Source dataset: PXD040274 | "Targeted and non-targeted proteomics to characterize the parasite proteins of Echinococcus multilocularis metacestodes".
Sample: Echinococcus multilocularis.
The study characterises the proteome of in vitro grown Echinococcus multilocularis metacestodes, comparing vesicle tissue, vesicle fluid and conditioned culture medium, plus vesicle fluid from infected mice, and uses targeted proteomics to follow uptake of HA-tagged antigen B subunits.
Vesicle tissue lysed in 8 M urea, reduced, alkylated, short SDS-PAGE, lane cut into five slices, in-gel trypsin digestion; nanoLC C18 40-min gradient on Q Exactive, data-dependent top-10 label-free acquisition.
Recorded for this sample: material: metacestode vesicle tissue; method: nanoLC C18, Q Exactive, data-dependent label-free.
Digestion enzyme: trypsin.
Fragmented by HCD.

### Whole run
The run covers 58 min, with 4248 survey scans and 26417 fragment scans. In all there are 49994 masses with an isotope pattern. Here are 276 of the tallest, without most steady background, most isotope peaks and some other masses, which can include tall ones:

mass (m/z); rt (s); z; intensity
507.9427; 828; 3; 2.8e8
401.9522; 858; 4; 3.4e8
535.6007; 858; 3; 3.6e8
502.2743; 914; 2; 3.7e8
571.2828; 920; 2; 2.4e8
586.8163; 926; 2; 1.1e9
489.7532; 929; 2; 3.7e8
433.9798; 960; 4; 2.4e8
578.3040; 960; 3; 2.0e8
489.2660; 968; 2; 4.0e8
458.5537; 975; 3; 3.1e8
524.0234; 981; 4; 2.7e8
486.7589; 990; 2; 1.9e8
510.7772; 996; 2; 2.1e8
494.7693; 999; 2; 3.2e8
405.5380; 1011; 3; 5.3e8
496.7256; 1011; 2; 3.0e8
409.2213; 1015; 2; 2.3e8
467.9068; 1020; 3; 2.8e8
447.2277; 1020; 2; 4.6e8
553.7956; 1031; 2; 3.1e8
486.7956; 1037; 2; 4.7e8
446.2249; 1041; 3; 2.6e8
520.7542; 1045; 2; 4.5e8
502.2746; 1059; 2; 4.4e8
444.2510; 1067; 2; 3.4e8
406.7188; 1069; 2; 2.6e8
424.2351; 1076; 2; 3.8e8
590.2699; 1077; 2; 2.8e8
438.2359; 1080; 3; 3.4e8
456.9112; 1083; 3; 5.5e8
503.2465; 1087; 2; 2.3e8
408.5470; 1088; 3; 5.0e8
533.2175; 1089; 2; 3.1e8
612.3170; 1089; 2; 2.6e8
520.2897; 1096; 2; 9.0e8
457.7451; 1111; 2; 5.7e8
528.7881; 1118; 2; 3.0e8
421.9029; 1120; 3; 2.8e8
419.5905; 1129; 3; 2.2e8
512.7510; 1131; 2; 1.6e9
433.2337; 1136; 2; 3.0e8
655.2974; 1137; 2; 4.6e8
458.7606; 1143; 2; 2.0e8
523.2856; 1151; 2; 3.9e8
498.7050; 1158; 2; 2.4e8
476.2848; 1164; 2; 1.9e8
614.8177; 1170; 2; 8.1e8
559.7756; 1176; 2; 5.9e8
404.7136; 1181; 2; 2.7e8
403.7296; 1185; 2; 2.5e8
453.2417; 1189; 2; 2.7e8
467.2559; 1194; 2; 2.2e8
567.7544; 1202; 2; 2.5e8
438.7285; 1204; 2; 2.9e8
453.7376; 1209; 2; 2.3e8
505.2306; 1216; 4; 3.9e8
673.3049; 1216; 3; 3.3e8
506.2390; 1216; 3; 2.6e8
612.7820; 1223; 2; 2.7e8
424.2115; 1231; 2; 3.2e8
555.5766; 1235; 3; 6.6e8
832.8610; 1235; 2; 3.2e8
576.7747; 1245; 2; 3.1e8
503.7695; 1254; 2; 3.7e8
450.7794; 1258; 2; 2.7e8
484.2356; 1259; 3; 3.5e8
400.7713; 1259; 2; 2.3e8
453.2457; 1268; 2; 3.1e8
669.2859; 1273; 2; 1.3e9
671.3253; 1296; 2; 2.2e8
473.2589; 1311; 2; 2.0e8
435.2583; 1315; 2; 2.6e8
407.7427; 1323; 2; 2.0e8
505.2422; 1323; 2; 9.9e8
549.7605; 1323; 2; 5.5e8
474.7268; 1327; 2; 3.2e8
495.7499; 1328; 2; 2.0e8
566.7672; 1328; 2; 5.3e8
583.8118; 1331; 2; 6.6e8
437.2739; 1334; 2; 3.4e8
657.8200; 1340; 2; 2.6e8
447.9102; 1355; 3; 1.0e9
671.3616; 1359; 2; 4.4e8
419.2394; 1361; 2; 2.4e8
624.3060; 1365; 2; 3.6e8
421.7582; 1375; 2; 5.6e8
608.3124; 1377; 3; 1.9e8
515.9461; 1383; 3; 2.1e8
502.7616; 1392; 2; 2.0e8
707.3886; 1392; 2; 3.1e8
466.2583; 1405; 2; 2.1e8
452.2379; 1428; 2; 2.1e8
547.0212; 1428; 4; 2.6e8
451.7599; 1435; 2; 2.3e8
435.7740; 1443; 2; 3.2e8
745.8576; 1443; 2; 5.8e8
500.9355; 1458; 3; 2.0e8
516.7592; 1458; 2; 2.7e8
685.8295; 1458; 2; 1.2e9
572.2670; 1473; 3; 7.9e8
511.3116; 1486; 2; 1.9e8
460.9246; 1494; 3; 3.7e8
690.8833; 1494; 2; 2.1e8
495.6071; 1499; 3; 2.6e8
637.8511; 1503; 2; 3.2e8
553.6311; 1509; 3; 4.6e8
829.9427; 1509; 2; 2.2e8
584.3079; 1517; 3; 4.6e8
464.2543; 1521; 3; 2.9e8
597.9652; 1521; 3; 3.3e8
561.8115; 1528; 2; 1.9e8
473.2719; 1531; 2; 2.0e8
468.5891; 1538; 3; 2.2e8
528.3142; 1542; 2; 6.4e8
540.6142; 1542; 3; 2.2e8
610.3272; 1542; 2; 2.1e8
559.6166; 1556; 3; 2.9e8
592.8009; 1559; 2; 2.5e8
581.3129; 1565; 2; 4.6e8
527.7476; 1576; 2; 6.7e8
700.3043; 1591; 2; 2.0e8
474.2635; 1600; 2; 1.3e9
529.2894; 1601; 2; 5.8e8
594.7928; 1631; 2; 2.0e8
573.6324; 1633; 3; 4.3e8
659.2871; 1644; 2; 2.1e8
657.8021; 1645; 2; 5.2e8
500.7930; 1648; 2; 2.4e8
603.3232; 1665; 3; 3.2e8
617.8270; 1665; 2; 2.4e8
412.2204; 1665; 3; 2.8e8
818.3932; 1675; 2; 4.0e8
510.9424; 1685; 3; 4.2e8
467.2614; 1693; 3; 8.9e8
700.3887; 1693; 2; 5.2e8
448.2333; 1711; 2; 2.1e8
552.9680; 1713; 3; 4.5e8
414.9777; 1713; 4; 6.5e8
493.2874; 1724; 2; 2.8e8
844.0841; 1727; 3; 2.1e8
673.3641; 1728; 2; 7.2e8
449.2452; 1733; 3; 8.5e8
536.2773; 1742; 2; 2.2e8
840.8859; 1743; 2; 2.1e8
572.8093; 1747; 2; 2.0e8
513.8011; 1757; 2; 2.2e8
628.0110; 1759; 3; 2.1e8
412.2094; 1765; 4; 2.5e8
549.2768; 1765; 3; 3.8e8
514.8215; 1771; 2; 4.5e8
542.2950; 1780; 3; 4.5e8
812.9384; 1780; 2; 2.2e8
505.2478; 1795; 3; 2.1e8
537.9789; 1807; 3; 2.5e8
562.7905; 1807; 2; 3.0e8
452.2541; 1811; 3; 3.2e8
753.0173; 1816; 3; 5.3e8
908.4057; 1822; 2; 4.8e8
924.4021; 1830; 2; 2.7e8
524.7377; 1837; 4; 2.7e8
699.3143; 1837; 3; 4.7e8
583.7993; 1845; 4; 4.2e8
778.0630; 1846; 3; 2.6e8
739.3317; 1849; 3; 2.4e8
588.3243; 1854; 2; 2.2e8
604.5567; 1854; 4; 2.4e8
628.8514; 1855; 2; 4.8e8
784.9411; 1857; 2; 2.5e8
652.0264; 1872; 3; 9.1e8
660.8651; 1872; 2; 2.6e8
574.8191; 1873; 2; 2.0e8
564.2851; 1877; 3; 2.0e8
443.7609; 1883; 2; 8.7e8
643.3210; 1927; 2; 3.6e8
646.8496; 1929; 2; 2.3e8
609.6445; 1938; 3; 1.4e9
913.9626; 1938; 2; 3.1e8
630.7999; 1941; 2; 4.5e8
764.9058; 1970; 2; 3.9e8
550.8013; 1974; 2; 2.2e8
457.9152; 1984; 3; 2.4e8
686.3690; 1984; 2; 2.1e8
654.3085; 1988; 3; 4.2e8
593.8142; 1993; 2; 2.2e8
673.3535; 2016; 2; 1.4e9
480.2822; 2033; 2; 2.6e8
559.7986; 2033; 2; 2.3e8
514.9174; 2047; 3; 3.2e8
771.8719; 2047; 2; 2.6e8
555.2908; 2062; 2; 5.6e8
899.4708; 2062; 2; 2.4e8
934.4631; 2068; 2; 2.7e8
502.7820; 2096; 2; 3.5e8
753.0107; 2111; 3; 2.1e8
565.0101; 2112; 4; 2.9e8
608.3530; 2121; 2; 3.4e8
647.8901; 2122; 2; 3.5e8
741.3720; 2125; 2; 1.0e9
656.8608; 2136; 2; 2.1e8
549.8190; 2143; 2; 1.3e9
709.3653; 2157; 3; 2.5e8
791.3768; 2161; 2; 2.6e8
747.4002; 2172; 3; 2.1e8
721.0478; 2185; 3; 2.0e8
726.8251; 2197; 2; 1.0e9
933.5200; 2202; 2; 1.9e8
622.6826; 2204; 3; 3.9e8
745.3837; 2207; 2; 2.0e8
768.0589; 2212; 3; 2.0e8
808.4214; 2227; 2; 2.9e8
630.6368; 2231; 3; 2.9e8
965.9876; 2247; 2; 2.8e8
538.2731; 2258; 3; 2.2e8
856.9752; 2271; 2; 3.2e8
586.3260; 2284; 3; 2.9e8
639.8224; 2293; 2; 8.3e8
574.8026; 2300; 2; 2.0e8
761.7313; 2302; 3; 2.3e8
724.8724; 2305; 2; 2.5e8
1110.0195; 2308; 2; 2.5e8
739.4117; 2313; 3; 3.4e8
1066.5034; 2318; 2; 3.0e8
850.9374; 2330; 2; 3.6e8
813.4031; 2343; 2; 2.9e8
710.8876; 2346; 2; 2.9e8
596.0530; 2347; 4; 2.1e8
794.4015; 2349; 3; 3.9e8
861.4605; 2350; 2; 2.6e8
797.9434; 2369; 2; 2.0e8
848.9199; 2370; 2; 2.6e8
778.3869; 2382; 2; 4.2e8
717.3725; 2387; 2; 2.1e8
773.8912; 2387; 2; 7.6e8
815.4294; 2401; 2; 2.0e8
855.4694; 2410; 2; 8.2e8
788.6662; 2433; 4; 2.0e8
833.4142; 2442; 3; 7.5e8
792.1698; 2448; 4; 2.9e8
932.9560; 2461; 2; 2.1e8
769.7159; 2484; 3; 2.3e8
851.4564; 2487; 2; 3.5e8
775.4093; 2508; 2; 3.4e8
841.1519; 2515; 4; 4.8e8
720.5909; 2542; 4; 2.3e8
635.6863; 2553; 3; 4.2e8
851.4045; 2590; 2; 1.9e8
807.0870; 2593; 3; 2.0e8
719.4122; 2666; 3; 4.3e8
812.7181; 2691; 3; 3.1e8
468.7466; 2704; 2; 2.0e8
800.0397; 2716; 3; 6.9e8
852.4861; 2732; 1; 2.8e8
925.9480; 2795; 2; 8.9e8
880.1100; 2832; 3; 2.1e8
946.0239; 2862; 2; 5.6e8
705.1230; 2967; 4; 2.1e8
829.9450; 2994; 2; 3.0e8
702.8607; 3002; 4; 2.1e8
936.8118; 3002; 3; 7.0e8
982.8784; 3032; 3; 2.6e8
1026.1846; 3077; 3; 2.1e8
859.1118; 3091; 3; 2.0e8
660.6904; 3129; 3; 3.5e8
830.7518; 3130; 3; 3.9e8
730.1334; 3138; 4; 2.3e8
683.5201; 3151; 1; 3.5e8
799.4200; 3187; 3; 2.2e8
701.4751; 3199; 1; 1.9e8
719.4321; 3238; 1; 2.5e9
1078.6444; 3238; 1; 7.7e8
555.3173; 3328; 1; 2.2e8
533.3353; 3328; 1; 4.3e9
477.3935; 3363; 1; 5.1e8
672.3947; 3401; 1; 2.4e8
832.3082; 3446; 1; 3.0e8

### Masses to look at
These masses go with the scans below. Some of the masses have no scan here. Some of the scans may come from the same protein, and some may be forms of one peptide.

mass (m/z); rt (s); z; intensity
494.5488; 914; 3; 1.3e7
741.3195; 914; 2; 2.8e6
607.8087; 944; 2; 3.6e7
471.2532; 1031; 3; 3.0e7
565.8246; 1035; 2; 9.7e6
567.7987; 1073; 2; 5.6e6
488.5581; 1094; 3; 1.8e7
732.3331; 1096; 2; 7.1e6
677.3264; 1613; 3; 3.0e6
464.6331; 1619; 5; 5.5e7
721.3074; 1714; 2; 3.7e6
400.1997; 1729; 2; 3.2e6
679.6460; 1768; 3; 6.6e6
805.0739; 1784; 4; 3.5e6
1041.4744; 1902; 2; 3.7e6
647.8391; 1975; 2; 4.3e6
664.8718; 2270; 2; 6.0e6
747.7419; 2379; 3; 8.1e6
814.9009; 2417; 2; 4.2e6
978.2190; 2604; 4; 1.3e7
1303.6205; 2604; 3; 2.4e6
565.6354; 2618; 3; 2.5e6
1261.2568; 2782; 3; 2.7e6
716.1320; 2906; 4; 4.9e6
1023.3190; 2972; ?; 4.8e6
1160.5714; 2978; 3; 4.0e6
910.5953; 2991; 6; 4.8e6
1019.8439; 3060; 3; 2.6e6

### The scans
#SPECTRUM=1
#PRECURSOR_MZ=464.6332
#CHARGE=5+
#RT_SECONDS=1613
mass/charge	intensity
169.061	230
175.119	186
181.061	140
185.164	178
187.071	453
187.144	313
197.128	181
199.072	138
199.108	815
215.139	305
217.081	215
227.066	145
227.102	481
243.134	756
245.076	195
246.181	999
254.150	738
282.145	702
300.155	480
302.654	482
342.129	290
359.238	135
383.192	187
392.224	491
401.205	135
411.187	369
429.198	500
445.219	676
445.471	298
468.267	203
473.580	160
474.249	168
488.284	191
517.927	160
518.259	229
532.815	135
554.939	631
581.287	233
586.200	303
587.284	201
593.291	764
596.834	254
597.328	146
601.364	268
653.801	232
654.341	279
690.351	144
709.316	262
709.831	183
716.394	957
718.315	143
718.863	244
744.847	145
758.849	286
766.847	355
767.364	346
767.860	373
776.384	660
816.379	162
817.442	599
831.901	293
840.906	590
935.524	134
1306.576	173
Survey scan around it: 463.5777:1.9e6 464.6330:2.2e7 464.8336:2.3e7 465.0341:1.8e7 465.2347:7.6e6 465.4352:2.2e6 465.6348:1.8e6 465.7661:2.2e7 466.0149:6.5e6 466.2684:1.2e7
Annotated peaks: no ion series assigned
Proposed peptide: unassigned

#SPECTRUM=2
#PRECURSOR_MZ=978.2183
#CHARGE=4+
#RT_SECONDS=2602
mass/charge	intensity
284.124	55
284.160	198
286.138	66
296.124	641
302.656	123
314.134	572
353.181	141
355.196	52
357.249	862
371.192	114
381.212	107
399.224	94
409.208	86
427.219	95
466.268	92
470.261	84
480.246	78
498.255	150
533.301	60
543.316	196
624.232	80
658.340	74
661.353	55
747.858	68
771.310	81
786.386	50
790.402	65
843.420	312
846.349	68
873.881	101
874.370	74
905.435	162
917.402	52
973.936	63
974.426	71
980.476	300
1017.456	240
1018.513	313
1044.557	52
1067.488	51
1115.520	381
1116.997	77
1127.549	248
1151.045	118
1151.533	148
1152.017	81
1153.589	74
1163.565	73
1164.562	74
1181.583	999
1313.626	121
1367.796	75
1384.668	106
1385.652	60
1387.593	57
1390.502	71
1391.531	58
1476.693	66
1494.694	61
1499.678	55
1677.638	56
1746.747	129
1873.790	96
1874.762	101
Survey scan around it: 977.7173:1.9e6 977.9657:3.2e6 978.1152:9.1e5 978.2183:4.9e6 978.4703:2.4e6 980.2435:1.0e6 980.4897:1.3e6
Annotated peaks: 284.124 (int(ADP)), 284.160 (int(PVS)), 296.124 (int(PDT-H2O)), 314.134 (int(PDT)), 355.196 (int(APVS)), 357.249 (y3), 371.192 (int(PVSS)), 427.219 (int(PDTI)), 498.255 (int(PDTIA)), 533.301 (b5), 543.316 (y5), 658.340 (y6), 747.858 (b13 2+), 786.386 (y7), 790.402 (b7), 843.420 (y8), 873.881 (y15 2+), 905.435 (b8), 973.936 (y17 2+), 980.476 (y9), 1017.456 (y18 2+), 1018.513 (b9), 1115.520 (y20 2+), 1127.549 (y10), 1151.045 (y21 2+), 1153.589 (a10), 1163.565 (b10-H2O), 1164.562 (b10-NH3), 1181.583 (b10), 1313.626 (y11), 1384.668 (y12), 1476.693 (b13-H2O), 1494.694 (b13), 1499.678 (y13), 1746.747 (y15)
Proposed peptide: KSGLFQEDLYPDTIAPVSSISC[+57.0215]DAWFHGQDADPIK at M+2
Est. probability: 0.99
Protein: Coronin (EmuJ_001056750, A0A068YDK1)

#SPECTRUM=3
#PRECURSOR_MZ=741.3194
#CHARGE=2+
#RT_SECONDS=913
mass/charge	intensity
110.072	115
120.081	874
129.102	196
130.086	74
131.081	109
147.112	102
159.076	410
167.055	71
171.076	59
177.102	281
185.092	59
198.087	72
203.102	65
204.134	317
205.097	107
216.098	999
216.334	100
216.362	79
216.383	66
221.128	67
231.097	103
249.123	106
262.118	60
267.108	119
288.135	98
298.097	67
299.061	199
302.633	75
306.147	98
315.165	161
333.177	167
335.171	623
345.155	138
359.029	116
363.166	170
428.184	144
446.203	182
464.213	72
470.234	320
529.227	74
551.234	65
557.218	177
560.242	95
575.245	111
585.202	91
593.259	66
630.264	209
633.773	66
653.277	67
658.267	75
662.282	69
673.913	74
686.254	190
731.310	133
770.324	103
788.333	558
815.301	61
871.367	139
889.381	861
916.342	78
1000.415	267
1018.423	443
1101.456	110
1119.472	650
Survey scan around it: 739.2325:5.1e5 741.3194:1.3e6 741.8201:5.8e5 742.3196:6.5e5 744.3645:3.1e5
Annotated peaks: 110.072 (Imm-H), 120.081 (Imm-F), 129.102 (y1-H2O), 130.086 (y1-NH3), 131.081 (a2), 147.112 (y1), 159.076 (b2), 177.102 (int(GF-CO)), 198.087 (b3-H2O), 203.102 (int(TE-CO)), 204.134 (y2), 205.097 (int(GF)), 216.098 (b3), 221.128 (int(FT-CO)), 231.097 (int(TE)), 249.123 (int(FT)), 262.118 (int(GGF)), 267.108 (int(HE)), 298.097 (int(C[+57.0215]H)), 315.165 (y3-H2O), 333.177 (y3), 335.171 (a4), 345.155 (b4-H2O), 363.166 (b4), 446.203 (b5-H2O), 464.213 (b5), 470.234 (y4), 551.234 (y10-H2O 2+), 560.242 (y10 2+), 593.259 (b6), 630.264 (y5), 633.773 (y11 2+), 653.277 (y12-H2O 2+), 662.282 (y12 2+), 731.310 (y6), 770.324 (y7-H2O), 788.333 (y7), 871.367 (y8-H2O), 889.381 (y8), 1000.415 (y9-H2O), 1018.423 (y9), 1101.456 (y10-H2O), 1119.472 (y10)
Proposed peptide: TGGFTETGTC[+57.0215]HEGK
Est. probability: 0.99
Protein: Coronin (EmuJ_001056750, A0A068YDK1)

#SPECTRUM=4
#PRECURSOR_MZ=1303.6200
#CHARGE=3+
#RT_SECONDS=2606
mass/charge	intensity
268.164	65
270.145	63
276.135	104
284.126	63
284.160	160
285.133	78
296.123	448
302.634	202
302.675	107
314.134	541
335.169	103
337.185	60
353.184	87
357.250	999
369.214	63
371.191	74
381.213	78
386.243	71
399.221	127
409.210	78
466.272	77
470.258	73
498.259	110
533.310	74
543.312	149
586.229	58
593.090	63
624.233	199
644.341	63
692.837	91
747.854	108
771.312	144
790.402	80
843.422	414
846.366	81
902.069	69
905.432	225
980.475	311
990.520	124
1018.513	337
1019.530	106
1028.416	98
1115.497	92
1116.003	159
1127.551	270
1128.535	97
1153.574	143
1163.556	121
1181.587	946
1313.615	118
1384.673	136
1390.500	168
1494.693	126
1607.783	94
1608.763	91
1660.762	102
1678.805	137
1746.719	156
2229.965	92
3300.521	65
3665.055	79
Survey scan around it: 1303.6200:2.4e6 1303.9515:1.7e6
Annotated peaks: 268.164 (int(APV)), 276.135 (int(FQ)), 284.160 (int(PVS)), 285.133 (int(FH)), 296.123 (int(PDT-H2O)), 314.134 (int(PDT)), 357.250 (y3), 369.214 (b4-NH3), 371.191 (int(PVSS)), 386.243 (b4), 533.310 (b5), 543.312 (y5), 644.341 (b6-NH3), 692.837 (y12 2+), 747.854 (b13 2+), 790.402 (b7), 843.422 (y8), 905.432 (b8), 980.475 (y9), 990.520 (a9), 1018.513 (b9), 1115.497 (y20 2+), 1116.003 (y20 2+ iso1), 1127.551 (y10), 1163.556 (b10-H2O), 1181.587 (b10), 1313.615 (y11), 1384.673 (y12), 1494.693 (b13), 1607.783 (b14), 1678.805 (b15)
Proposed peptide: KSGLFQEDLYPDTIAPVSSISC[+57.0215]DAWFHGQDADPIK at M+1
Est. probability: 0.90
Protein: Coronin (EmuJ_001056750, A0A068YDK1)

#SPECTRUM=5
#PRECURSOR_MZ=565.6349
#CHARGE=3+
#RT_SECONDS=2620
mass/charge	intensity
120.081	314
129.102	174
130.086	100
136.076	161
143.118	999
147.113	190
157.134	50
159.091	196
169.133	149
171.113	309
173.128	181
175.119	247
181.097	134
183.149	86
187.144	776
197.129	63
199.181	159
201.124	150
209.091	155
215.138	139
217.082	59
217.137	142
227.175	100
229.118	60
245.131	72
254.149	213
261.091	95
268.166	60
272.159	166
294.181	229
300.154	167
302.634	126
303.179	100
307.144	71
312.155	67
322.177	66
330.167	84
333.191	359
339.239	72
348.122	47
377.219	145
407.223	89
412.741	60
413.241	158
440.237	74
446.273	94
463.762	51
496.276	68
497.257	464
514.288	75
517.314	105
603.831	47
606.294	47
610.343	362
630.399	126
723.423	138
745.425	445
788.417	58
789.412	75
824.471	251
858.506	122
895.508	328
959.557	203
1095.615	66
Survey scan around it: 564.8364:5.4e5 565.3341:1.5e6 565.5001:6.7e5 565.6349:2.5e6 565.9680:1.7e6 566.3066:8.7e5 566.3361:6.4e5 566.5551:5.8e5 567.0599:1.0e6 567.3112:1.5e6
Annotated peaks: 175.119 (y1), 209.091 (b2-H2O), 254.149 (int(SIA-H2O)), 272.159 (int(SIA)), 303.179 (y2), 312.155 (int(ESI-H2O)), 322.177 (b3-H2O), 330.167 (int(ESI)), 348.122 (int(MES)), 412.741 (y7 2+), 440.237 (y3), 497.257 (y4), 603.831 (y11-H2O 2+), 610.343 (y5), 723.423 (y6), 824.471 (y7), 895.508 (y8), 1095.615 (y10)
Proposed peptide: EPLMESIATLIGHQR
Est. probability: 0.99
Protein: Coronin (EmuJ_001056750, A0A068YDK1)

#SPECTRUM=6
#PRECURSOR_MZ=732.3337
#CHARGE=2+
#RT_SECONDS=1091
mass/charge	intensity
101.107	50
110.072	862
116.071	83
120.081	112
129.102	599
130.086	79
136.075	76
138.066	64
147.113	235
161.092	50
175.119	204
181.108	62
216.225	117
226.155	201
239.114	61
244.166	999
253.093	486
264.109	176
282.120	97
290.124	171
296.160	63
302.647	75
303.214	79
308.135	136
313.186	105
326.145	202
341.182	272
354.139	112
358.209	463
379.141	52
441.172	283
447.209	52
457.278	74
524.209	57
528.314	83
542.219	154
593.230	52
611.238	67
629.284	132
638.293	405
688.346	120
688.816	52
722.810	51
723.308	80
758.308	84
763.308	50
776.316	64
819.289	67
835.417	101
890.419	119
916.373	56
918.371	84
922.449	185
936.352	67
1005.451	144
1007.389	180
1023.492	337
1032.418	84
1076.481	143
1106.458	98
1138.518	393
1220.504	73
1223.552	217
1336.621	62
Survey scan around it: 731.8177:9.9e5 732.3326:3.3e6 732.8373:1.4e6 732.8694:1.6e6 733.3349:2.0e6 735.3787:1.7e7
Annotated peaks: 101.107 (Imm-K), 110.072 (Imm-H), 120.081 (Imm-F), 129.102 (y1-H2O), 130.086 (y1-NH3), 147.113 (y1), 161.092 (a2), 226.155 (y2-H2O), 239.114 (int(TH)), 244.166 (y2), 253.093 (int(HD)), 308.135 (b3-H2O), 326.145 (b3), 341.182 (y3-NH3), 354.139 (int(THD)), 358.209 (y3), 379.141 (int(FC[+57.0215]A)), 441.172 (b4), 457.278 (y4), 524.209 (b5-H2O), 528.314 (y5), 542.219 (b5), 611.238 (b6-H2O), 629.284 (y11-H2O 2+), 638.293 (y11 2+), 688.346 (y6), 688.816 (y12 2+), 758.308 (b7-H2O), 776.316 (b7), 835.417 (y7), 922.449 (y8), 936.352 (b8), 1007.389 (b9), 1023.492 (y9), 1106.458 (b10), 1138.518 (y10), 1220.504 (b11)
Proposed peptide: STHDTSFC[+57.0215]AVNPK
Est. probability: 0.99
Protein: Coronin (EmuJ_001056750, A0A068YDK1)

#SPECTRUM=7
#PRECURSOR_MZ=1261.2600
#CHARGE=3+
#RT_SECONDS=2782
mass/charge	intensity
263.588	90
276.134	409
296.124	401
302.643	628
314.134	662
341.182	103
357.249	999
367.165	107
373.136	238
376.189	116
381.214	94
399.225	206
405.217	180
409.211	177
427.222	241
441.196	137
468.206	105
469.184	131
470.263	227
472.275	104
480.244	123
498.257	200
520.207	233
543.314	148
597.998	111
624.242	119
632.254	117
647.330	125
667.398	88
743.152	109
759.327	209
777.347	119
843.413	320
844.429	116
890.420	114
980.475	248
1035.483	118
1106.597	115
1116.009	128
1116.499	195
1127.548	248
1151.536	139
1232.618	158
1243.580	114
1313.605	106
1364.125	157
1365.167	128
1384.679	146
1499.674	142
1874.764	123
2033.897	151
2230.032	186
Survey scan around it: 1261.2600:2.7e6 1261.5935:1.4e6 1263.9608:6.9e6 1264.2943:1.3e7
Annotated peaks: 296.124 (int(PDT-H2O)), 314.134 (int(PDT)), 357.249 (y3), 373.136 (int(QED)), 405.217 (b4), 472.275 (y4), 498.257 (int(PDTIA)), 543.314 (y5), 759.327 (b7-H2O), 777.347 (b7), 843.413 (y8), 890.420 (b8), 980.475 (y9), 1035.483 (b9-H2O), 1127.548 (y10), 1313.605 (y11), 1364.125 (y25 2+), 1384.679 (y12), 1499.674 (y13), 2033.897 (y18), 2230.032 (y20)
Proposed peptide: SGLFQEDLYPDTIAPVSSISC[+57.0215]DAWFHGQDADPIK at M+2
Est. probability: 0.90
Protein: Coronin (EmuJ_001056750, A0A068YDK1)

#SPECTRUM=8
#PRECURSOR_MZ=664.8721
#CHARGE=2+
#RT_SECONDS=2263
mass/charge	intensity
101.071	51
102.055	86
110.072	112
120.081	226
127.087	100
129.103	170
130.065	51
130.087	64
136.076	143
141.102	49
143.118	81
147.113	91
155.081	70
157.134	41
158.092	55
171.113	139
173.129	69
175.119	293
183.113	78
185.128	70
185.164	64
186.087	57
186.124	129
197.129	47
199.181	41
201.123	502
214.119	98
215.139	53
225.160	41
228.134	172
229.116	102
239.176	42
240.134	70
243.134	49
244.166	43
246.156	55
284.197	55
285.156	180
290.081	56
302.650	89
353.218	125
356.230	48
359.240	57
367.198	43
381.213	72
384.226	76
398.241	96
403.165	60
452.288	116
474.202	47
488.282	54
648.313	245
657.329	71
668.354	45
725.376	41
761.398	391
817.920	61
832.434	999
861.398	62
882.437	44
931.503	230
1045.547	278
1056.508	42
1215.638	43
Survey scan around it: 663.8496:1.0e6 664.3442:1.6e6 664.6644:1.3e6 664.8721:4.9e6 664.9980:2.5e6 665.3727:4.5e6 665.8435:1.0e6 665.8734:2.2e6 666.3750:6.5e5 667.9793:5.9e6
Annotated peaks: 102.055 (Imm-E), 143.118 (a2), 157.134 (int(AI-CO)), 158.092 (y1-NH3), 171.113 (b2), 175.119 (y1), 185.128 (int(AI)), 186.124 (int(NV-CO)), 214.119 (int(NV)), 215.139 (int(EI-CO)), 228.134 (int(LN)), 243.134 (int(EI)), 246.156 (y2), 284.197 (b3), 285.156 (int(GLN)), 290.081 (int(C[+57.0215]E)), 359.240 (y3), 381.213 (b4-NH3), 384.226 (int(GLNV)), 398.241 (b4), 403.165 (int(IC[+57.0215]E)), 474.202 (int(AIC[+57.0215]E)), 488.282 (y4), 648.313 (y5), 761.398 (y6), 832.434 (y7), 931.503 (y8), 1045.547 (y9)
Proposed peptide: LGLNVAIC[+57.0215]EIAR
Est. probability: 0.99
Protein: Coronin (EmuJ_001056750, A0A068YDK1)

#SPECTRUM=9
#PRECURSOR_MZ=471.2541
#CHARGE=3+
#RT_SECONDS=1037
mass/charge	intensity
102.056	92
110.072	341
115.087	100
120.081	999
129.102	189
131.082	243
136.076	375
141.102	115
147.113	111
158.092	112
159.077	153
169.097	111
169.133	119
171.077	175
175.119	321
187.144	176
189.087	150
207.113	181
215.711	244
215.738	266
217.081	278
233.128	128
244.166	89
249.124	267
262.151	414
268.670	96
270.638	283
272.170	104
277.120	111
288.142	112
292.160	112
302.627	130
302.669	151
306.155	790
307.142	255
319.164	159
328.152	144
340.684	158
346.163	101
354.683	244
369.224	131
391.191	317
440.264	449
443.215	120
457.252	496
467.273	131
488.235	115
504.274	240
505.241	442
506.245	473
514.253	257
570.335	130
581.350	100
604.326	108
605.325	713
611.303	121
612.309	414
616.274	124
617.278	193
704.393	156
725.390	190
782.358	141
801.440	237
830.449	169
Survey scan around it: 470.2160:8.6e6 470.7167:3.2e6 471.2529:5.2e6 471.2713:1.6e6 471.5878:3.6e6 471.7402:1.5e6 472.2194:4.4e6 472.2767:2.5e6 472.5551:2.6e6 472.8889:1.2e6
Annotated peaks: 102.056 (Imm-E), 110.072 (Imm-H), 141.102 (a2), 158.092 (y1-NH3), 169.097 (b2), 175.119 (y1), 262.151 (y2), 288.142 (b3-H2O), 306.155 (b3), 346.163 (int(HHA)), 354.683 (b7 2+), 391.191 (y3), 443.215 (b4), 504.274 (y4), 514.253 (b5), 605.325 (y5), 611.303 (b6), 704.393 (y6), 801.440 (y7)
Proposed peptide: APHHAPPVTLESR
Est. probability: 0.99
Protein: Coronin (EmuJ_001056750, A0A068YDK1)

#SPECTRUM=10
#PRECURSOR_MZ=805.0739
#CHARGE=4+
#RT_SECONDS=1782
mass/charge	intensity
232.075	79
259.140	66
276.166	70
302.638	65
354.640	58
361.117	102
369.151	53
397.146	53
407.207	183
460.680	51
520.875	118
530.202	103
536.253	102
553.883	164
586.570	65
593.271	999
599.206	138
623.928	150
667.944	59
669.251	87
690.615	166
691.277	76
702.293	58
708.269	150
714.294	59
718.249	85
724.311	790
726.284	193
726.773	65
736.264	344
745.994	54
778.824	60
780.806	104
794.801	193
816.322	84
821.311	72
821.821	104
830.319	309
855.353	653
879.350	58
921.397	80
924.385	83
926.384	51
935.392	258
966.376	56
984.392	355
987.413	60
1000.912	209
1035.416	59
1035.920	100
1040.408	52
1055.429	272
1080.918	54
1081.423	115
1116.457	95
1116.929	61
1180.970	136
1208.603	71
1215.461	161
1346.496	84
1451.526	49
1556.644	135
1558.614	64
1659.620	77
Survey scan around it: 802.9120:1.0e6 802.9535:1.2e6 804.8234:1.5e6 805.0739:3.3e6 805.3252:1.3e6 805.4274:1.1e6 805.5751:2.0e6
Annotated peaks: 232.075 (int(C[+57.0215]A)), 259.140 (y2-NH3), 276.166 (y2), 361.117 (int(C[+57.0215]AE)), 369.151 (a4), 397.146 (b4), 407.207 (y3), 460.680 (b9 2+), 530.202 (b15 3+), 536.253 (y4), 553.883 (b16 3+), 593.271 (y5), 599.206 (b6), 623.928 (b18 3+), 669.251 (b13 2+), 702.293 (int(PLMC[+57.0215]AE)), 708.269 (a7), 718.249 (b7-H2O), 724.311 (y6), 726.284 (b14 2+), 736.264 (b7), 778.824 (y13 2+), 794.801 (b15 2+), 821.311 (b16-H2O 2+), 830.319 (b16 2+), 855.353 (y7), 926.384 (b18-H2O 2+), 935.392 (b18 2+), 966.376 (y8-H2O), 984.392 (y8), 1000.912 (b19 2+), 1055.429 (y9), 1080.918 (b20 2+), 1081.423 (b20 2+ iso1), 1116.457 (b21 2+), 1180.970 (b22 2+), 1215.461 (y10), 1346.496 (y11), 1451.526 (b14), 1556.644 (y13), 1659.620 (b16)
Proposed peptide: GSDHSDHPSSSDQNHAPLMC[+57.0215]AEMMGEMTR at M+2
Est. probability: 0.99
Protein: Coronin (EmuJ_001056750, A0A068YDK1)

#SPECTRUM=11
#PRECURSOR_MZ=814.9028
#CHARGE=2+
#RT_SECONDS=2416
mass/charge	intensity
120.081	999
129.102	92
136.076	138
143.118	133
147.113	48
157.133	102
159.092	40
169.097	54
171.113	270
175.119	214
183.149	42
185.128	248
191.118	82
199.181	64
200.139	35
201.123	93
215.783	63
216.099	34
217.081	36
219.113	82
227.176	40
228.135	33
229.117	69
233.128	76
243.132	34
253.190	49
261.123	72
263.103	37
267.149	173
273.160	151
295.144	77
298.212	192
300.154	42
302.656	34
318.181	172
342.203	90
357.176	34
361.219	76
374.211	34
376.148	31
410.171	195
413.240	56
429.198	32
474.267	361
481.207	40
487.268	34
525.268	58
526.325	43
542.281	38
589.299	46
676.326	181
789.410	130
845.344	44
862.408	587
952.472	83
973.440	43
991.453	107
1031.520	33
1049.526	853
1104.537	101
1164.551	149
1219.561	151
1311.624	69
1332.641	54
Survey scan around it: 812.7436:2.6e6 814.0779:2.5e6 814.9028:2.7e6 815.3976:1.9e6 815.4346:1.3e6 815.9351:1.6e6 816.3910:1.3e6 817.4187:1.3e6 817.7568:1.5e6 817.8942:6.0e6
Annotated peaks: 120.081 (Imm-F), 136.076 (Imm-Y), 143.118 (a2), 171.113 (b2), 175.119 (y1), 191.118 (int(AF-CO)), 201.123 (int(LS)), 219.113 (int(AF)), 233.128 (int(PY-CO)), 243.132 (int(IE)), 261.123 (int(PY)), 263.103 (int(FD)), 267.149 (int(FF-CO)), 295.144 (int(FF)), 300.154 (int(GIE)), 318.181 (b3), 376.148 (int(DPY)), 410.171 (int(FFD)), 474.267 (y4), 481.207 (int(AFFD)), 525.268 (y9 2+), 589.299 (y5), 676.326 (y6), 789.410 (y7), 952.472 (y8), 1031.520 (y9-H2O), 1049.526 (y9), 1164.551 (y10), 1311.624 (y11)
Proposed peptide: VAFFDPYLSDGIER
Est. probability: 0.99
Protein: Subfamily S1B unassigned peptidase S01 family (EmuJ_001081400, A0A068YE95)
Another precursor seems to contribute: ALLIDLEPGTMDSVR (2+), giving 185.128 (b2), 298.212 (b3), 361.219 (y3), 526.325 (b5), 862.408 (y8), 991.453 (y9), 1104.537 (y10), 1219.561 (y11), 1332.641 (y12)

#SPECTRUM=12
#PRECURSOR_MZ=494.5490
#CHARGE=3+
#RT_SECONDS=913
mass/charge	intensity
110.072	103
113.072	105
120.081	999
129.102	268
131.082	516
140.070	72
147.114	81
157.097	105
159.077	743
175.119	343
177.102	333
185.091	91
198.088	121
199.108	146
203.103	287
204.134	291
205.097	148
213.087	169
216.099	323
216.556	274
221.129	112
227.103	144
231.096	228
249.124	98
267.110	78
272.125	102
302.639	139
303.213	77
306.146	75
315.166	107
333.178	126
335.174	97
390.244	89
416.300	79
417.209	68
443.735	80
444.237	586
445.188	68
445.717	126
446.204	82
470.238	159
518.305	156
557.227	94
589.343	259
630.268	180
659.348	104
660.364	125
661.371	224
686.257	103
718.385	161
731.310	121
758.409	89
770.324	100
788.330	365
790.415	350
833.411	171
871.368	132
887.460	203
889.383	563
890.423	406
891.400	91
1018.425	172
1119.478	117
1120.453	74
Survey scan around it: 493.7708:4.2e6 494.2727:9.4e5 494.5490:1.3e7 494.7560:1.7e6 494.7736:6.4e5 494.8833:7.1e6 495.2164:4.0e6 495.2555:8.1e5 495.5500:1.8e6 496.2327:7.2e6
The same neutral mass as scan 3, at another charge and at about the same time. Recurring here: that scan's y3, y4, y5, y6, y7, y8, y9 and y10.
Annotated peaks: 110.072 (Imm-H), 120.081 (Imm-F), 129.102 (y1-H2O), 131.082 (a2), 147.114 (y1), 159.077 (b2), 177.102 (int(GF-CO)), 198.088 (b3-H2O), 203.103 (int(TE-CO)), 204.134 (y2), 205.097 (int(GF)), 213.087 (int(TE-H2O)), 216.099 (b3), 221.129 (int(FT-CO)), 231.096 (int(TE)), 249.124 (int(FT)), 267.110 (int(HE)), 306.146 (int(GFT)), 315.166 (y3-H2O), 333.178 (y3), 446.204 (b5-H2O), 470.238 (y4), 630.268 (y5), 731.310 (y6), 770.324 (y7-H2O), 788.330 (y7), 871.368 (y8-H2O), 889.383 (y8), 1018.425 (y9), 1119.478 (y10)
Proposed peptide: TGGFTETGTC[+57.0215]HEGK
Est. probability: 0.99
Protein: Coronin (EmuJ_001056750, A0A068YDK1)

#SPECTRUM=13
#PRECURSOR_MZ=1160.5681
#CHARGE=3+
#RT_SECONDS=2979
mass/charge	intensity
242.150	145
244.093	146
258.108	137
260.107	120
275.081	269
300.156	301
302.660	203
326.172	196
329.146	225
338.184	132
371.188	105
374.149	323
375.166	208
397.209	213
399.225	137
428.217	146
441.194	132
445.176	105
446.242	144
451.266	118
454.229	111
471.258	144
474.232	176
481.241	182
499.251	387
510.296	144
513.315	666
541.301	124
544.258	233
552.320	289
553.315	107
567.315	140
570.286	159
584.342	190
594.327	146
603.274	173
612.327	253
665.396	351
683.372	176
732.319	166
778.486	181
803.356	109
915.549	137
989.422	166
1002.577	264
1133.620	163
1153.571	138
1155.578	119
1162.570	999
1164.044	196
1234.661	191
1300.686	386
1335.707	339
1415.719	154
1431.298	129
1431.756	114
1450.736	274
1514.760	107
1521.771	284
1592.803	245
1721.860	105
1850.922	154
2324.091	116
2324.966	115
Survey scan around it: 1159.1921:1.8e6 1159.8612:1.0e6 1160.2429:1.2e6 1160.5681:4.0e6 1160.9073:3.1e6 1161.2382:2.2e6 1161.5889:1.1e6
Annotated peaks: 242.150 (int(GIA)), 258.108 (int(AGE)), 260.107 (int(VC[+57.0215])), 275.081 (int(C[+57.0215]N)), 300.156 (int(GEL)), 329.146 (b4), 338.184 (y2), 374.149 (int(VC[+57.0215]N)), 375.166 (int(PGYG)), 451.266 (y3), 471.258 (a6), 474.232 (int(PGYGV)), 481.241 (b6-H2O), 499.251 (b6), 552.320 (y4), 567.315 (y9 2+), 584.342 (a7), 594.327 (b7-H2O), 603.274 (int(PGYGVE)), 612.327 (b7), 665.396 (y5), 683.372 (b8), 778.486 (y6), 915.549 (y7), 1002.577 (y8), 1133.620 (y9), 1153.571 (y21-H2O 2+), 1155.578 (b12), 1162.570 (y21 2+), 1234.661 (y10), 1335.707 (y11), 1450.736 (y12), 1521.771 (y13), 1592.803 (y14), 1721.860 (y15), 1850.922 (y16), 2324.091 (y21)
Proposed peptide: AAGELGIAVC[+57.0215]NVPGYGVEEAADTTMSHILTLYR at M+1
Est. probability: 0.95
Protein: Subfamily S1B unassigned peptidase S01 family (EmuJ_001081400, A0A068YE95)

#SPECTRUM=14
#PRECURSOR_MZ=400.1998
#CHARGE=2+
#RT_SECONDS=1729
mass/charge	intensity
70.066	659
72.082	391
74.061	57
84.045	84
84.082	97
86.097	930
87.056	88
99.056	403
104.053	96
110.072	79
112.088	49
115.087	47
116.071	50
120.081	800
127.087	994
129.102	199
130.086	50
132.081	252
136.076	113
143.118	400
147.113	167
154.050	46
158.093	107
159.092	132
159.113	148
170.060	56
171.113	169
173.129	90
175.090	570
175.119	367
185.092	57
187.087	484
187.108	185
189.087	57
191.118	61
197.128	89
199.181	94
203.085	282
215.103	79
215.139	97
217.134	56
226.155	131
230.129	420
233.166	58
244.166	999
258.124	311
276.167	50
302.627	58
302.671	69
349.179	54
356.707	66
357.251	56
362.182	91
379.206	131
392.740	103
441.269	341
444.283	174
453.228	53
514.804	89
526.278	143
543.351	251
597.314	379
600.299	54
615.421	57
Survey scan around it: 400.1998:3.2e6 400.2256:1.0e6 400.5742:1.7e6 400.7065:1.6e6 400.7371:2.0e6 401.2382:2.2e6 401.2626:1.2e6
Annotated peaks: 104.053 (Imm-M), 112.088 (Imm-R-NH3), 120.081 (Imm-F), 158.093 (y1-NH3), 175.090 (a2), 175.119 (y1), 203.085 (b2), 362.182 (y3-NH3), 379.206 (y3), 526.278 (y4), 597.314 (y5)
Proposed peptide: AMAFGFR
Est. probability: 0.99
Protein: Subfamily S1B unassigned peptidase S01 family (EmuJ_001081400, A0A068YE95)

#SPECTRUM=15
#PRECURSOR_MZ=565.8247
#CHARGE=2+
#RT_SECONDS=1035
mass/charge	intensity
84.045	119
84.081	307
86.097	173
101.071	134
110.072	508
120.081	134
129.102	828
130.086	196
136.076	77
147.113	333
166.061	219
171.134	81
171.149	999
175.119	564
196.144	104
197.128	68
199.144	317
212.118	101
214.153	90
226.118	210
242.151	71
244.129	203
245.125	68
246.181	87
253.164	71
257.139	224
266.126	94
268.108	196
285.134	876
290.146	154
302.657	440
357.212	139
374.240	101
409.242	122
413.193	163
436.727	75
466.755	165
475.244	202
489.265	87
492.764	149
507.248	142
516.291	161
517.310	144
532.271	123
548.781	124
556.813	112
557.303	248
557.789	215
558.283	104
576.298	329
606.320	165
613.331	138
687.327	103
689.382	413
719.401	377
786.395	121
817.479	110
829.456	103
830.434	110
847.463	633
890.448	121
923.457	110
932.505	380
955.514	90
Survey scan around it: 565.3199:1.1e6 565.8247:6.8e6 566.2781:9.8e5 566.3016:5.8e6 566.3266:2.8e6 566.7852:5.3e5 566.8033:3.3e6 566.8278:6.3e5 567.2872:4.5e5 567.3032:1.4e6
Annotated peaks: 84.045 (Imm-Q-NH3), 84.081 (Imm-K-NH3), 86.097 (Imm-L/I), 101.071 (Imm-Q), 129.102 (y1-H2O), 130.086 (y1-NH3), 147.113 (y1), 171.149 (a2), 199.144 (b2), 246.181 (y2), 357.212 (y3-NH3), 374.240 (y3), 409.242 (y7 2+), 466.755 (y8 2+), 489.265 (y4), 516.291 (y9 2+), 558.283 (y5-H2O), 576.298 (y5), 689.382 (y6), 817.479 (y7), 932.505 (y8)
Proposed peptide: VVDKLSDQVK
Est. probability: 0.99
Protein: Coronin (EmuJ_001056750, A0A068YDK1)

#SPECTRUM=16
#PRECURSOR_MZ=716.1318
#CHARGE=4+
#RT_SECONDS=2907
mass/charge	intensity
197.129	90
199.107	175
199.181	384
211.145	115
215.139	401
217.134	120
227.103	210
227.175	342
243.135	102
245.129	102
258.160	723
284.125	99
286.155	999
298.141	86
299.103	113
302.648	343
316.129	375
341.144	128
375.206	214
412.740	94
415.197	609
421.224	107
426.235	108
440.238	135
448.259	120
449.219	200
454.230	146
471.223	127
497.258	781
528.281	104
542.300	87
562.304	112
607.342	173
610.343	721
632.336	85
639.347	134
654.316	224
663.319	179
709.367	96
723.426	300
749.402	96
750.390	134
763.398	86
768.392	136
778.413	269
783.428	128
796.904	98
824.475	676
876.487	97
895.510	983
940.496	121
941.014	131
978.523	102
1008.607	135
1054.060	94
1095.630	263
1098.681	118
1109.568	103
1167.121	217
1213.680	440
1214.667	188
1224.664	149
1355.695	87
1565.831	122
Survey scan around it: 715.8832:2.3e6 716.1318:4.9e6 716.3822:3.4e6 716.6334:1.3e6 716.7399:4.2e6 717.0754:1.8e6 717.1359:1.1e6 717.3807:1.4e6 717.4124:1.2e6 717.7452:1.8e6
Annotated peaks: 197.129 (int(TL-H2O)), 199.107 (int(PE-CO)), 199.181 (int(LI-CO)), 211.145 (int(IP)), 215.139 (int(TL)), 227.103 (int(PE)), 227.175 (int(LI)), 243.135 (int(EI)), 245.129 (int(LM)), 258.160 (a2), 284.125 (int(PEG)), 286.155 (b2), 316.129 (int(WE)), 341.144 (int(PEGG)), 412.740 (y7 2+), 415.197 (b3), 440.238 (y3), 448.259 (y8 2+), 454.230 (int(PEGGI)), 471.223 (int(EPLM)), 497.258 (y4), 528.281 (b4), 610.343 (y5), 723.426 (y6), 778.413 (y22 3+), 783.428 (y14 2+), 824.475 (y7), 895.510 (y8), 940.496 (y17 2+), 1008.607 (y9), 1054.060 (y20 2+), 1095.630 (y10), 1167.121 (y22 2+), 1214.667 (y23-H2O 2+), 1224.664 (y11), 1355.695 (y12), 1565.831 (y14)
Proposed peptide: VWEIPEGGIGKEPLMESIATLIGHQR at M+1
Est. probability: 0.99
Protein: Coronin (EmuJ_001056750, A0A068YDK1)

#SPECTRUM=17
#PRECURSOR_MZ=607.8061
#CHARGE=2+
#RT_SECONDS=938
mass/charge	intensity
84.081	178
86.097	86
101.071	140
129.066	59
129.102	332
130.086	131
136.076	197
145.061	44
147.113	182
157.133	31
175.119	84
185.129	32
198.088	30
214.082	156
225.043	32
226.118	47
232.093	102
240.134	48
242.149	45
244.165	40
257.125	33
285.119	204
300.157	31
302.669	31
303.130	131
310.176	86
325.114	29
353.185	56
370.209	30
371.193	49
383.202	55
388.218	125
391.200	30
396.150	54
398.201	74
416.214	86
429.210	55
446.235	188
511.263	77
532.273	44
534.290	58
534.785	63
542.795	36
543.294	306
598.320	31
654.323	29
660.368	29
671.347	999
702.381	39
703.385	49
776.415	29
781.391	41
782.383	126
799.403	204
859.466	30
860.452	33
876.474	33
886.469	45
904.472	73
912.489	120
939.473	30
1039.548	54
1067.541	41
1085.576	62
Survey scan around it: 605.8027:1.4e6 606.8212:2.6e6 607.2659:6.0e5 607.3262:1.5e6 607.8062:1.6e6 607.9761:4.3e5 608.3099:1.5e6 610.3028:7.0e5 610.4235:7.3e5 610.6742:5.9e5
Annotated peaks: 86.097 (Imm-L/I), 101.071 (Imm-Q), 145.061 (b2), 157.133 (int(AL-CO)), 175.119 (y1), 185.129 (int(AL)), 214.082 (b3-H2O), 226.118 (int(QP)), 232.093 (b3), 242.149 (int(LQ)), 285.119 (b4-H2O), 303.130 (b4), 388.218 (a5), 391.200 (y7-H2O 2+), 398.201 (b5-H2O), 416.214 (b5), 429.210 (y4-NH3), 446.235 (y4), 654.323 (y6-NH3), 671.347 (y6), 781.391 (y7-H2O), 782.383 (y7-NH3), 799.403 (y7), 912.489 (y8)
Proposed peptide: SGSALQPQPSSR
Est. probability: 0.90
Protein: Coronin (EmuJ_001056750, A0A068YDK1)

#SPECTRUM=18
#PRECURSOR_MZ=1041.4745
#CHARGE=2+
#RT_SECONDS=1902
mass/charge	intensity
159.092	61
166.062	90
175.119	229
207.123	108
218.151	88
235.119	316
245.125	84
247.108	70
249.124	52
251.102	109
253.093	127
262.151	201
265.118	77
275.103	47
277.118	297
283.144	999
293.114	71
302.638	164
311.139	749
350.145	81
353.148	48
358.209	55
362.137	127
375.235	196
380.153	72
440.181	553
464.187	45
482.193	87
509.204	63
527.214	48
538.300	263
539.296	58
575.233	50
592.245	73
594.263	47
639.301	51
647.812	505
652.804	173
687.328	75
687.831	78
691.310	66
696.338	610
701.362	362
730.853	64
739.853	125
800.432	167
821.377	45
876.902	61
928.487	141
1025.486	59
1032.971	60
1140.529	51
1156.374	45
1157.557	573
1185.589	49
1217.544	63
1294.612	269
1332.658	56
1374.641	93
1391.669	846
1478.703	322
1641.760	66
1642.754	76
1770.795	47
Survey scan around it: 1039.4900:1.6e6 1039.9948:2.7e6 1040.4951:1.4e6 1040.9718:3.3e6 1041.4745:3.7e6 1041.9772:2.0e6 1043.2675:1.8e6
Annotated peaks: 175.119 (y1), 207.123 (int(PH-CO)), 235.119 (int(PH)), 245.125 (y2-NH3), 249.124 (int(FE-CO)), 251.102 (int(YS)), 253.093 (int(HD)), 262.151 (y2), 265.118 (int(EY-CO)), 275.103 (int(EY-H2O)), 277.118 (int(FE)), 283.144 (a2), 293.114 (int(EY)), 311.139 (b2), 350.145 (int(PHD)), 358.209 (y3-NH3), 375.235 (y3), 440.181 (b3), 464.187 (int(PHDN)), 527.214 (int(FEYS)), 538.300 (y4), 592.245 (int(PHDNQ)), 639.301 (y10-NH3 2+), 647.812 (y10 2+), 687.328 (y11-H2O 2+), 687.831 (y11-NH3 2+), 696.338 (y11 2+), 701.362 (y5), 730.853 (y12-H2O 2+), 739.853 (y12 2+), 800.432 (y6), 876.902 (y14-H2O 2+), 928.487 (y7), 1140.529 (y9-NH3), 1157.557 (y9), 1294.612 (y10), 1374.641 (y11-NH3), 1391.669 (y11), 1478.703 (y12), 1641.760 (y13), 1642.754 (y13 iso1), 1770.795 (y14)
Proposed peptide: YFEYSPHDNQVYYLSR at M+1
Est. probability: 0.99
Protein: Coronin (EmuJ_001056750, A0A068YDK1)

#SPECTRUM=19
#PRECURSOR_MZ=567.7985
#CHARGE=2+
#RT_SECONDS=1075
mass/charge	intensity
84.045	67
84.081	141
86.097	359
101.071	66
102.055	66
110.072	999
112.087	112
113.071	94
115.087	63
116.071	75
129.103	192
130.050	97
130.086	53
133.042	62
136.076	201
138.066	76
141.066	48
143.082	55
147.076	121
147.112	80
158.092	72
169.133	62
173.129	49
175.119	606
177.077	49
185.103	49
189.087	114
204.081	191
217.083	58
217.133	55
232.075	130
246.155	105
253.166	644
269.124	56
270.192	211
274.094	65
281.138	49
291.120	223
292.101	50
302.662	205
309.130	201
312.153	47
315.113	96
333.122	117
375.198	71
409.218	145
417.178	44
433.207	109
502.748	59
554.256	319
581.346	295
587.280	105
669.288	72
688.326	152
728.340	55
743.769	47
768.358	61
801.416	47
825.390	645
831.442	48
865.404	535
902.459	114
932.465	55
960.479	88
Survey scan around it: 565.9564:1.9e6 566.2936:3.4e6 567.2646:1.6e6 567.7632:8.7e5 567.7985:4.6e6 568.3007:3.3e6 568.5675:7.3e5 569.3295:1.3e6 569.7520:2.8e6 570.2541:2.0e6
Annotated peaks: 84.045 (Imm-E-H2O), 86.097 (Imm-L/I), 102.055 (Imm-E), 112.087 (Imm-R-NH3), 136.076 (Imm-Y), 158.092 (y1-NH3), 175.119 (y1), 253.166 (b2-NH3), 269.124 (y4-NH3 2+), 270.192 (b2), 433.207 (y7 2+), 502.748 (y8-NH3 2+), 554.256 (y4), 581.346 (b5), 669.288 (y5), 768.358 (y6), 831.442 (b7), 865.404 (y7), 960.479 (b8)
Proposed peptide: LRPVDYSER
Est. probability: 0.99
Protein: Large ribosomal subunit protein uL2 (EmuJ_000078000, A0A087VXK9)
Another precursor seems to contribute: C[+57.0215]ATITPDEAR (2+), giving 232.075 (b2), 246.155 (y2), 333.122 (b3), 375.198 (y3), 587.280 (y5), 688.326 (y6), 801.416 (y7), 902.459 (y8)

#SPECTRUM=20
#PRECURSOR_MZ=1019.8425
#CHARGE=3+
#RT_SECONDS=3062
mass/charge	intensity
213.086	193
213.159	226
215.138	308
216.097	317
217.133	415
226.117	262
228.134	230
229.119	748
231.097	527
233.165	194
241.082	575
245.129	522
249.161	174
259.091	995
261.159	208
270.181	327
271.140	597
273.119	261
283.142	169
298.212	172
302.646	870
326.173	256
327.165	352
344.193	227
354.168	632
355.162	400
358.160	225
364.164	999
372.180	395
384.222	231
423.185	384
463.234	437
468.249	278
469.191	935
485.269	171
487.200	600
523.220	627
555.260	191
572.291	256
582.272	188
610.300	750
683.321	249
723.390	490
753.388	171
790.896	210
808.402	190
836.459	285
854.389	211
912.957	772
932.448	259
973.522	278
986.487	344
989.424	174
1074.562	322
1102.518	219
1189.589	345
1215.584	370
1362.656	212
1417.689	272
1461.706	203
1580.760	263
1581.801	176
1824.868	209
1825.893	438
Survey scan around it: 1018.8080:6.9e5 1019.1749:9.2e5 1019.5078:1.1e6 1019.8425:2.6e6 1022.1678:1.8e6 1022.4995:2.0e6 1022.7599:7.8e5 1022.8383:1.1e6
Annotated peaks: 213.159 (int(VL)), 215.138 (int(IT)), 216.097 (int(TN)), 217.133 (int(FP-CO)), 229.119 (int(LD)), 231.097 (a2), 233.165 (int(LF-CO)), 241.082 (b2-H2O), 245.129 (int(FP)), 259.091 (b2), 261.159 (int(LF)), 270.181 (int(GVL)), 271.140 (int(NGV)), 273.119 (int(TNG)), 354.168 (b3-H2O), 358.160 (int(ELD)), 364.164 (y3), 372.180 (b3), 384.222 (int(NGVL)), 463.234 (y4), 469.191 (b4-H2O), 487.200 (b4), 523.220 (int(PFYD)), 555.260 (int(FPFY)), 582.272 (b5-H2O), 610.300 (y5), 683.321 (b6-H2O), 723.390 (y6), 790.896 (y13 2+), 836.459 (y7), 854.389 (b8-H2O), 912.957 (y15 2+), 973.522 (y8), 986.487 (y16 2+), 1074.562 (y9), 1189.589 (y10), 1417.689 (y12), 1580.760 (y13), 1824.868 (y15)
Proposed peptide: EELDITNGVLFPFYDIDTHLIFVC[+57.0215]GK at M+2
Est. probability: 0.95
Protein: Coronin (EmuJ_001056750, A0A068YDK1)

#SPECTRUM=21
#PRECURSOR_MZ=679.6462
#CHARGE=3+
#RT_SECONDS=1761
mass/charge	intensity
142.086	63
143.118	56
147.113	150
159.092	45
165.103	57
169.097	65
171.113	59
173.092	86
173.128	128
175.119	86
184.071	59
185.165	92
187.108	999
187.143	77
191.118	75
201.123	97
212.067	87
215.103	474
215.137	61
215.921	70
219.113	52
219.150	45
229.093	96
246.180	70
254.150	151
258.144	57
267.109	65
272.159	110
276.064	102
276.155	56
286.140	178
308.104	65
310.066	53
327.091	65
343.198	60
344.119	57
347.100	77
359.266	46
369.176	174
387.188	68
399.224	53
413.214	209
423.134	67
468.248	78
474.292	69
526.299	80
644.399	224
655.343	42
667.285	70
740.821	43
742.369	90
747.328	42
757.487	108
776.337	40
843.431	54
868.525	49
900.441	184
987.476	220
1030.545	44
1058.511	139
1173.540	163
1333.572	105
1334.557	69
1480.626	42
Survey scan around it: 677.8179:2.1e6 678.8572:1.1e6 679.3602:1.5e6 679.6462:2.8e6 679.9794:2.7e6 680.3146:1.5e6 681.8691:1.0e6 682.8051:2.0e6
Annotated peaks: 143.118 (int(VA-CO)), 147.113 (y1), 171.113 (int(VA)), 173.092 (int(AT)), 173.128 (int(TV-CO)), 187.108 (a2), 191.118 (int(AF-CO)), 201.123 (int(TV)), 215.103 (b2), 219.113 (int(AF)), 254.150 (int(VAT-H2O)), 258.144 (a3), 267.109 (int(HE)), 272.159 (int(VAT)), 276.064 (int(C[+57.0215]D)), 276.155 (y2), 286.140 (b3), 308.104 (int(FC[+57.0215])), 343.198 (int(ATVA)), 347.100 (int(C[+57.0215]DA)), 369.176 (b4-H2O), 387.188 (b4), 413.214 (y3), 423.134 (int(FC[+57.0215]D)), 468.248 (b5-H2O), 526.299 (y4), 655.343 (y5), 667.285 (y12 2+), 740.821 (y13 2+), 742.369 (y6), 776.337 (y14 2+), 900.441 (y8), 987.476 (y9), 1058.511 (y10), 1173.540 (y11), 1333.572 (y12), 1480.626 (y13)
Proposed peptide: DVATVAFC[+57.0215]DASGTSEIHEK
Est. probability: 0.99
Protein: Subfamily S1B unassigned peptidase S01 family (EmuJ_001081400, A0A068YE95)
Another precursor seems to contribute: NNDQQIGIDIVK (2+), giving 229.093 (b2), 246.180 (y2), 344.119 (b3), 359.266 (y3), 474.292 (y4), 644.399 (y6)

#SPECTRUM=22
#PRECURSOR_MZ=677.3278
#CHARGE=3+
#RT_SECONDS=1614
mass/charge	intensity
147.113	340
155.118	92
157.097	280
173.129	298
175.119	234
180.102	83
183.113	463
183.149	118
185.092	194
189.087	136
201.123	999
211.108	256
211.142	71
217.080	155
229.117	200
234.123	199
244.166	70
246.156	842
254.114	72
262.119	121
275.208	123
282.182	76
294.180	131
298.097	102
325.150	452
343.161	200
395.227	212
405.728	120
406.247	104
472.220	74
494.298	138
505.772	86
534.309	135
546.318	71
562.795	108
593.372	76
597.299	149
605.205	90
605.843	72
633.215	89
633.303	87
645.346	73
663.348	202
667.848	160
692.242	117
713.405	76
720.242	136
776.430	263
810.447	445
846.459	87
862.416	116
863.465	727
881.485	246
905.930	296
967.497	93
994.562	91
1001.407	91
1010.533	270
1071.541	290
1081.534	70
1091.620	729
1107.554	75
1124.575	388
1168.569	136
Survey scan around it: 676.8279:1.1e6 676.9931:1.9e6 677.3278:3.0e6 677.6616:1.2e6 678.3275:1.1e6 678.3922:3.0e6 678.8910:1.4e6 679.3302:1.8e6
Annotated peaks: no ion series assigned
Proposed peptide: no reliable match

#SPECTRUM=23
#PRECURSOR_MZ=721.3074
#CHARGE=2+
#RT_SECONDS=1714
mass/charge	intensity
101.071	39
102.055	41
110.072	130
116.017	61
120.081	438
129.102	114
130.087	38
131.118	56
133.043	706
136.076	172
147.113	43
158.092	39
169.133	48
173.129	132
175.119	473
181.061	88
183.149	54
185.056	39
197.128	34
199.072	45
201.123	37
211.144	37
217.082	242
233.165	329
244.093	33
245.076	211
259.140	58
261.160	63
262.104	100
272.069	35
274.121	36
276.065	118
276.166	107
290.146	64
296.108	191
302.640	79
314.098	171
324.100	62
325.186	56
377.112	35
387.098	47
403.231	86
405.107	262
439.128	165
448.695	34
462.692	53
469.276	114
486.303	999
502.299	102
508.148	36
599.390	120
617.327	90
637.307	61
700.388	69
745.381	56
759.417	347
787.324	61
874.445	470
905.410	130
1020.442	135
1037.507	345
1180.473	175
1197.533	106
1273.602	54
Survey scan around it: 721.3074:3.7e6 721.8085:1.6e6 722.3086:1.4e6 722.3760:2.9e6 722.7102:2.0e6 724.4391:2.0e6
Annotated peaks: 102.055 (Imm-E), 133.043 (Imm-C(cam)), 136.076 (Imm-Y), 158.092 (y1-NH3), 175.119 (y1), 183.149 (int(IP-CO)), 211.144 (int(IP)), 217.082 (a2), 245.076 (b2), 259.140 (y2-NH3), 274.121 (int(C[+57.0215]I)), 276.065 (int(DC[+57.0215])), 276.166 (y2), 296.108 (int(C[+57.0215]Y-CO)), 324.100 (int(C[+57.0215]Y)), 377.112 (a3), 387.098 (b3-H2O), 405.107 (b3), 439.128 (int(C[+57.0215]YD)), 469.276 (y4-NH3), 486.303 (y4), 599.390 (y5), 759.417 (y6), 874.445 (y7), 1037.507 (y8), 1197.533 (y9)
Proposed peptide: DEC[+57.0215]YDC[+57.0215]IPITR
Est. probability: 0.99
Protein: Coronin (EmuJ_001056750, A0A068YDK1)
Another precursor seems to contribute: FLC[+57.0215]DC[+57.0215]QDVLDR (2+), giving 261.160 (b2), 290.146 (y2), 403.231 (y3), 502.299 (y4), 617.327 (y5), 745.381 (y6), 905.410 (y7), 1020.442 (y8), 1180.473 (y9)

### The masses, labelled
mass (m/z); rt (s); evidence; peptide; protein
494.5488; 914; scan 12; TGGFTETGTC[+57.0215]HEGK; Coronin (A0A068YDK1)
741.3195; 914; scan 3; TGGFTETGTC[+57.0215]HEGK; Coronin (A0A068YDK1)
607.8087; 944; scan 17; SGSALQPQPSSR; Coronin (A0A068YDK1)
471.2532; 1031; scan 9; APHHAPPVTLESR; Coronin (A0A068YDK1)
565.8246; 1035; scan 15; VVDKLSDQVK; Coronin (A0A068YDK1)
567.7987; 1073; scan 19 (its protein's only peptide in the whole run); LRPVDYSER; Large ribosomal subunit protein uL2 (A0A087VXK9) (rests on one peptide)
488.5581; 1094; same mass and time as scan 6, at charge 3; STHDTSFC[+57.0215]AVNPK; Coronin (A0A068YDK1)
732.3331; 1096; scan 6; STHDTSFC[+57.0215]AVNPK; Coronin (A0A068YDK1)
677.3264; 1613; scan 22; not assigned; -
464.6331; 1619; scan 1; not assigned; -
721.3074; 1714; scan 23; DEC[+57.0215]YDC[+57.0215]IPITR; Coronin (A0A068YDK1)
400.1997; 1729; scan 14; AMAFGFR; Subfamily S1B unassigned peptidase S01 family (A0A068YE95)
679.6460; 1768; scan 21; DVATVAFC[+57.0215]DASGTSEIHEK; Subfamily S1B unassigned peptidase S01 family (A0A068YE95)
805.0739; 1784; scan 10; GSDHSDHPSSSDQNHAPLMC[+57.0215]AEMMGEMTR at M+2; Coronin (A0A068YDK1)
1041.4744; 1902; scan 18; YFEYSPHDNQVYYLSR at M+1; Coronin (A0A068YDK1)
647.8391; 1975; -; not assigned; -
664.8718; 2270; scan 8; LGLNVAIC[+57.0215]EIAR; Coronin (A0A068YDK1)
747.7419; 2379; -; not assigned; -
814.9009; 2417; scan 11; VAFFDPYLSDGIER; Subfamily S1B unassigned peptidase S01 family (A0A068YE95)
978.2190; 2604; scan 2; KSGLFQEDLYPDTIAPVSSISC[+57.0215]DAWFHGQDADPIK at M+2; Coronin (A0A068YDK1)
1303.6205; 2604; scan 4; KSGLFQEDLYPDTIAPVSSISC[+57.0215]DAWFHGQDADPIK at M+1; Coronin (A0A068YDK1)
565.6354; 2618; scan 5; EPLMESIATLIGHQR; Coronin (A0A068YDK1)
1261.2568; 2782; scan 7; SGLFQEDLYPDTIAPVSSISC[+57.0215]DAWFHGQDADPIK at M+2; Coronin (A0A068YDK1)
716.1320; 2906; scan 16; VWEIPEGGIGKEPLMESIATLIGHQR at M+1; Coronin (A0A068YDK1)
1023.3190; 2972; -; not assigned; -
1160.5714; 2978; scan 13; AAGELGIAVC[+57.0215]NVPGYGVEEAADTTMSHILTLYR at M+1; Subfamily S1B unassigned peptidase S01 family (A0A068YE95)
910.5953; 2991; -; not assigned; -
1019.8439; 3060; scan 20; EELDITNGVLFPFYDIDTHLIFVC[+57.0215]GK at M+2; Coronin (A0A068YDK1)

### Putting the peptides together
- Scans 2, 3, 4, 5, 6, 7, 8, 9, 10, 12, 15, 16, 17, 18, 20 and 23: 14 peptides of Coronin (EmuJ_001056750, A0A068YDK1). These scans cover residues 20-43, 106-131, 203-216, 257-282, 289-304, 320-331, 351-385, 397-408 and 421-472 of its 506 residues.
- Scans 11, 13, 14 and 21: 4 peptides of Subfamily S1B unassigned peptidase S01 family (EmuJ_001081400, A0A068YE95). These scans cover residues 77-95, 139-171 and 223-243 of its 667 residues.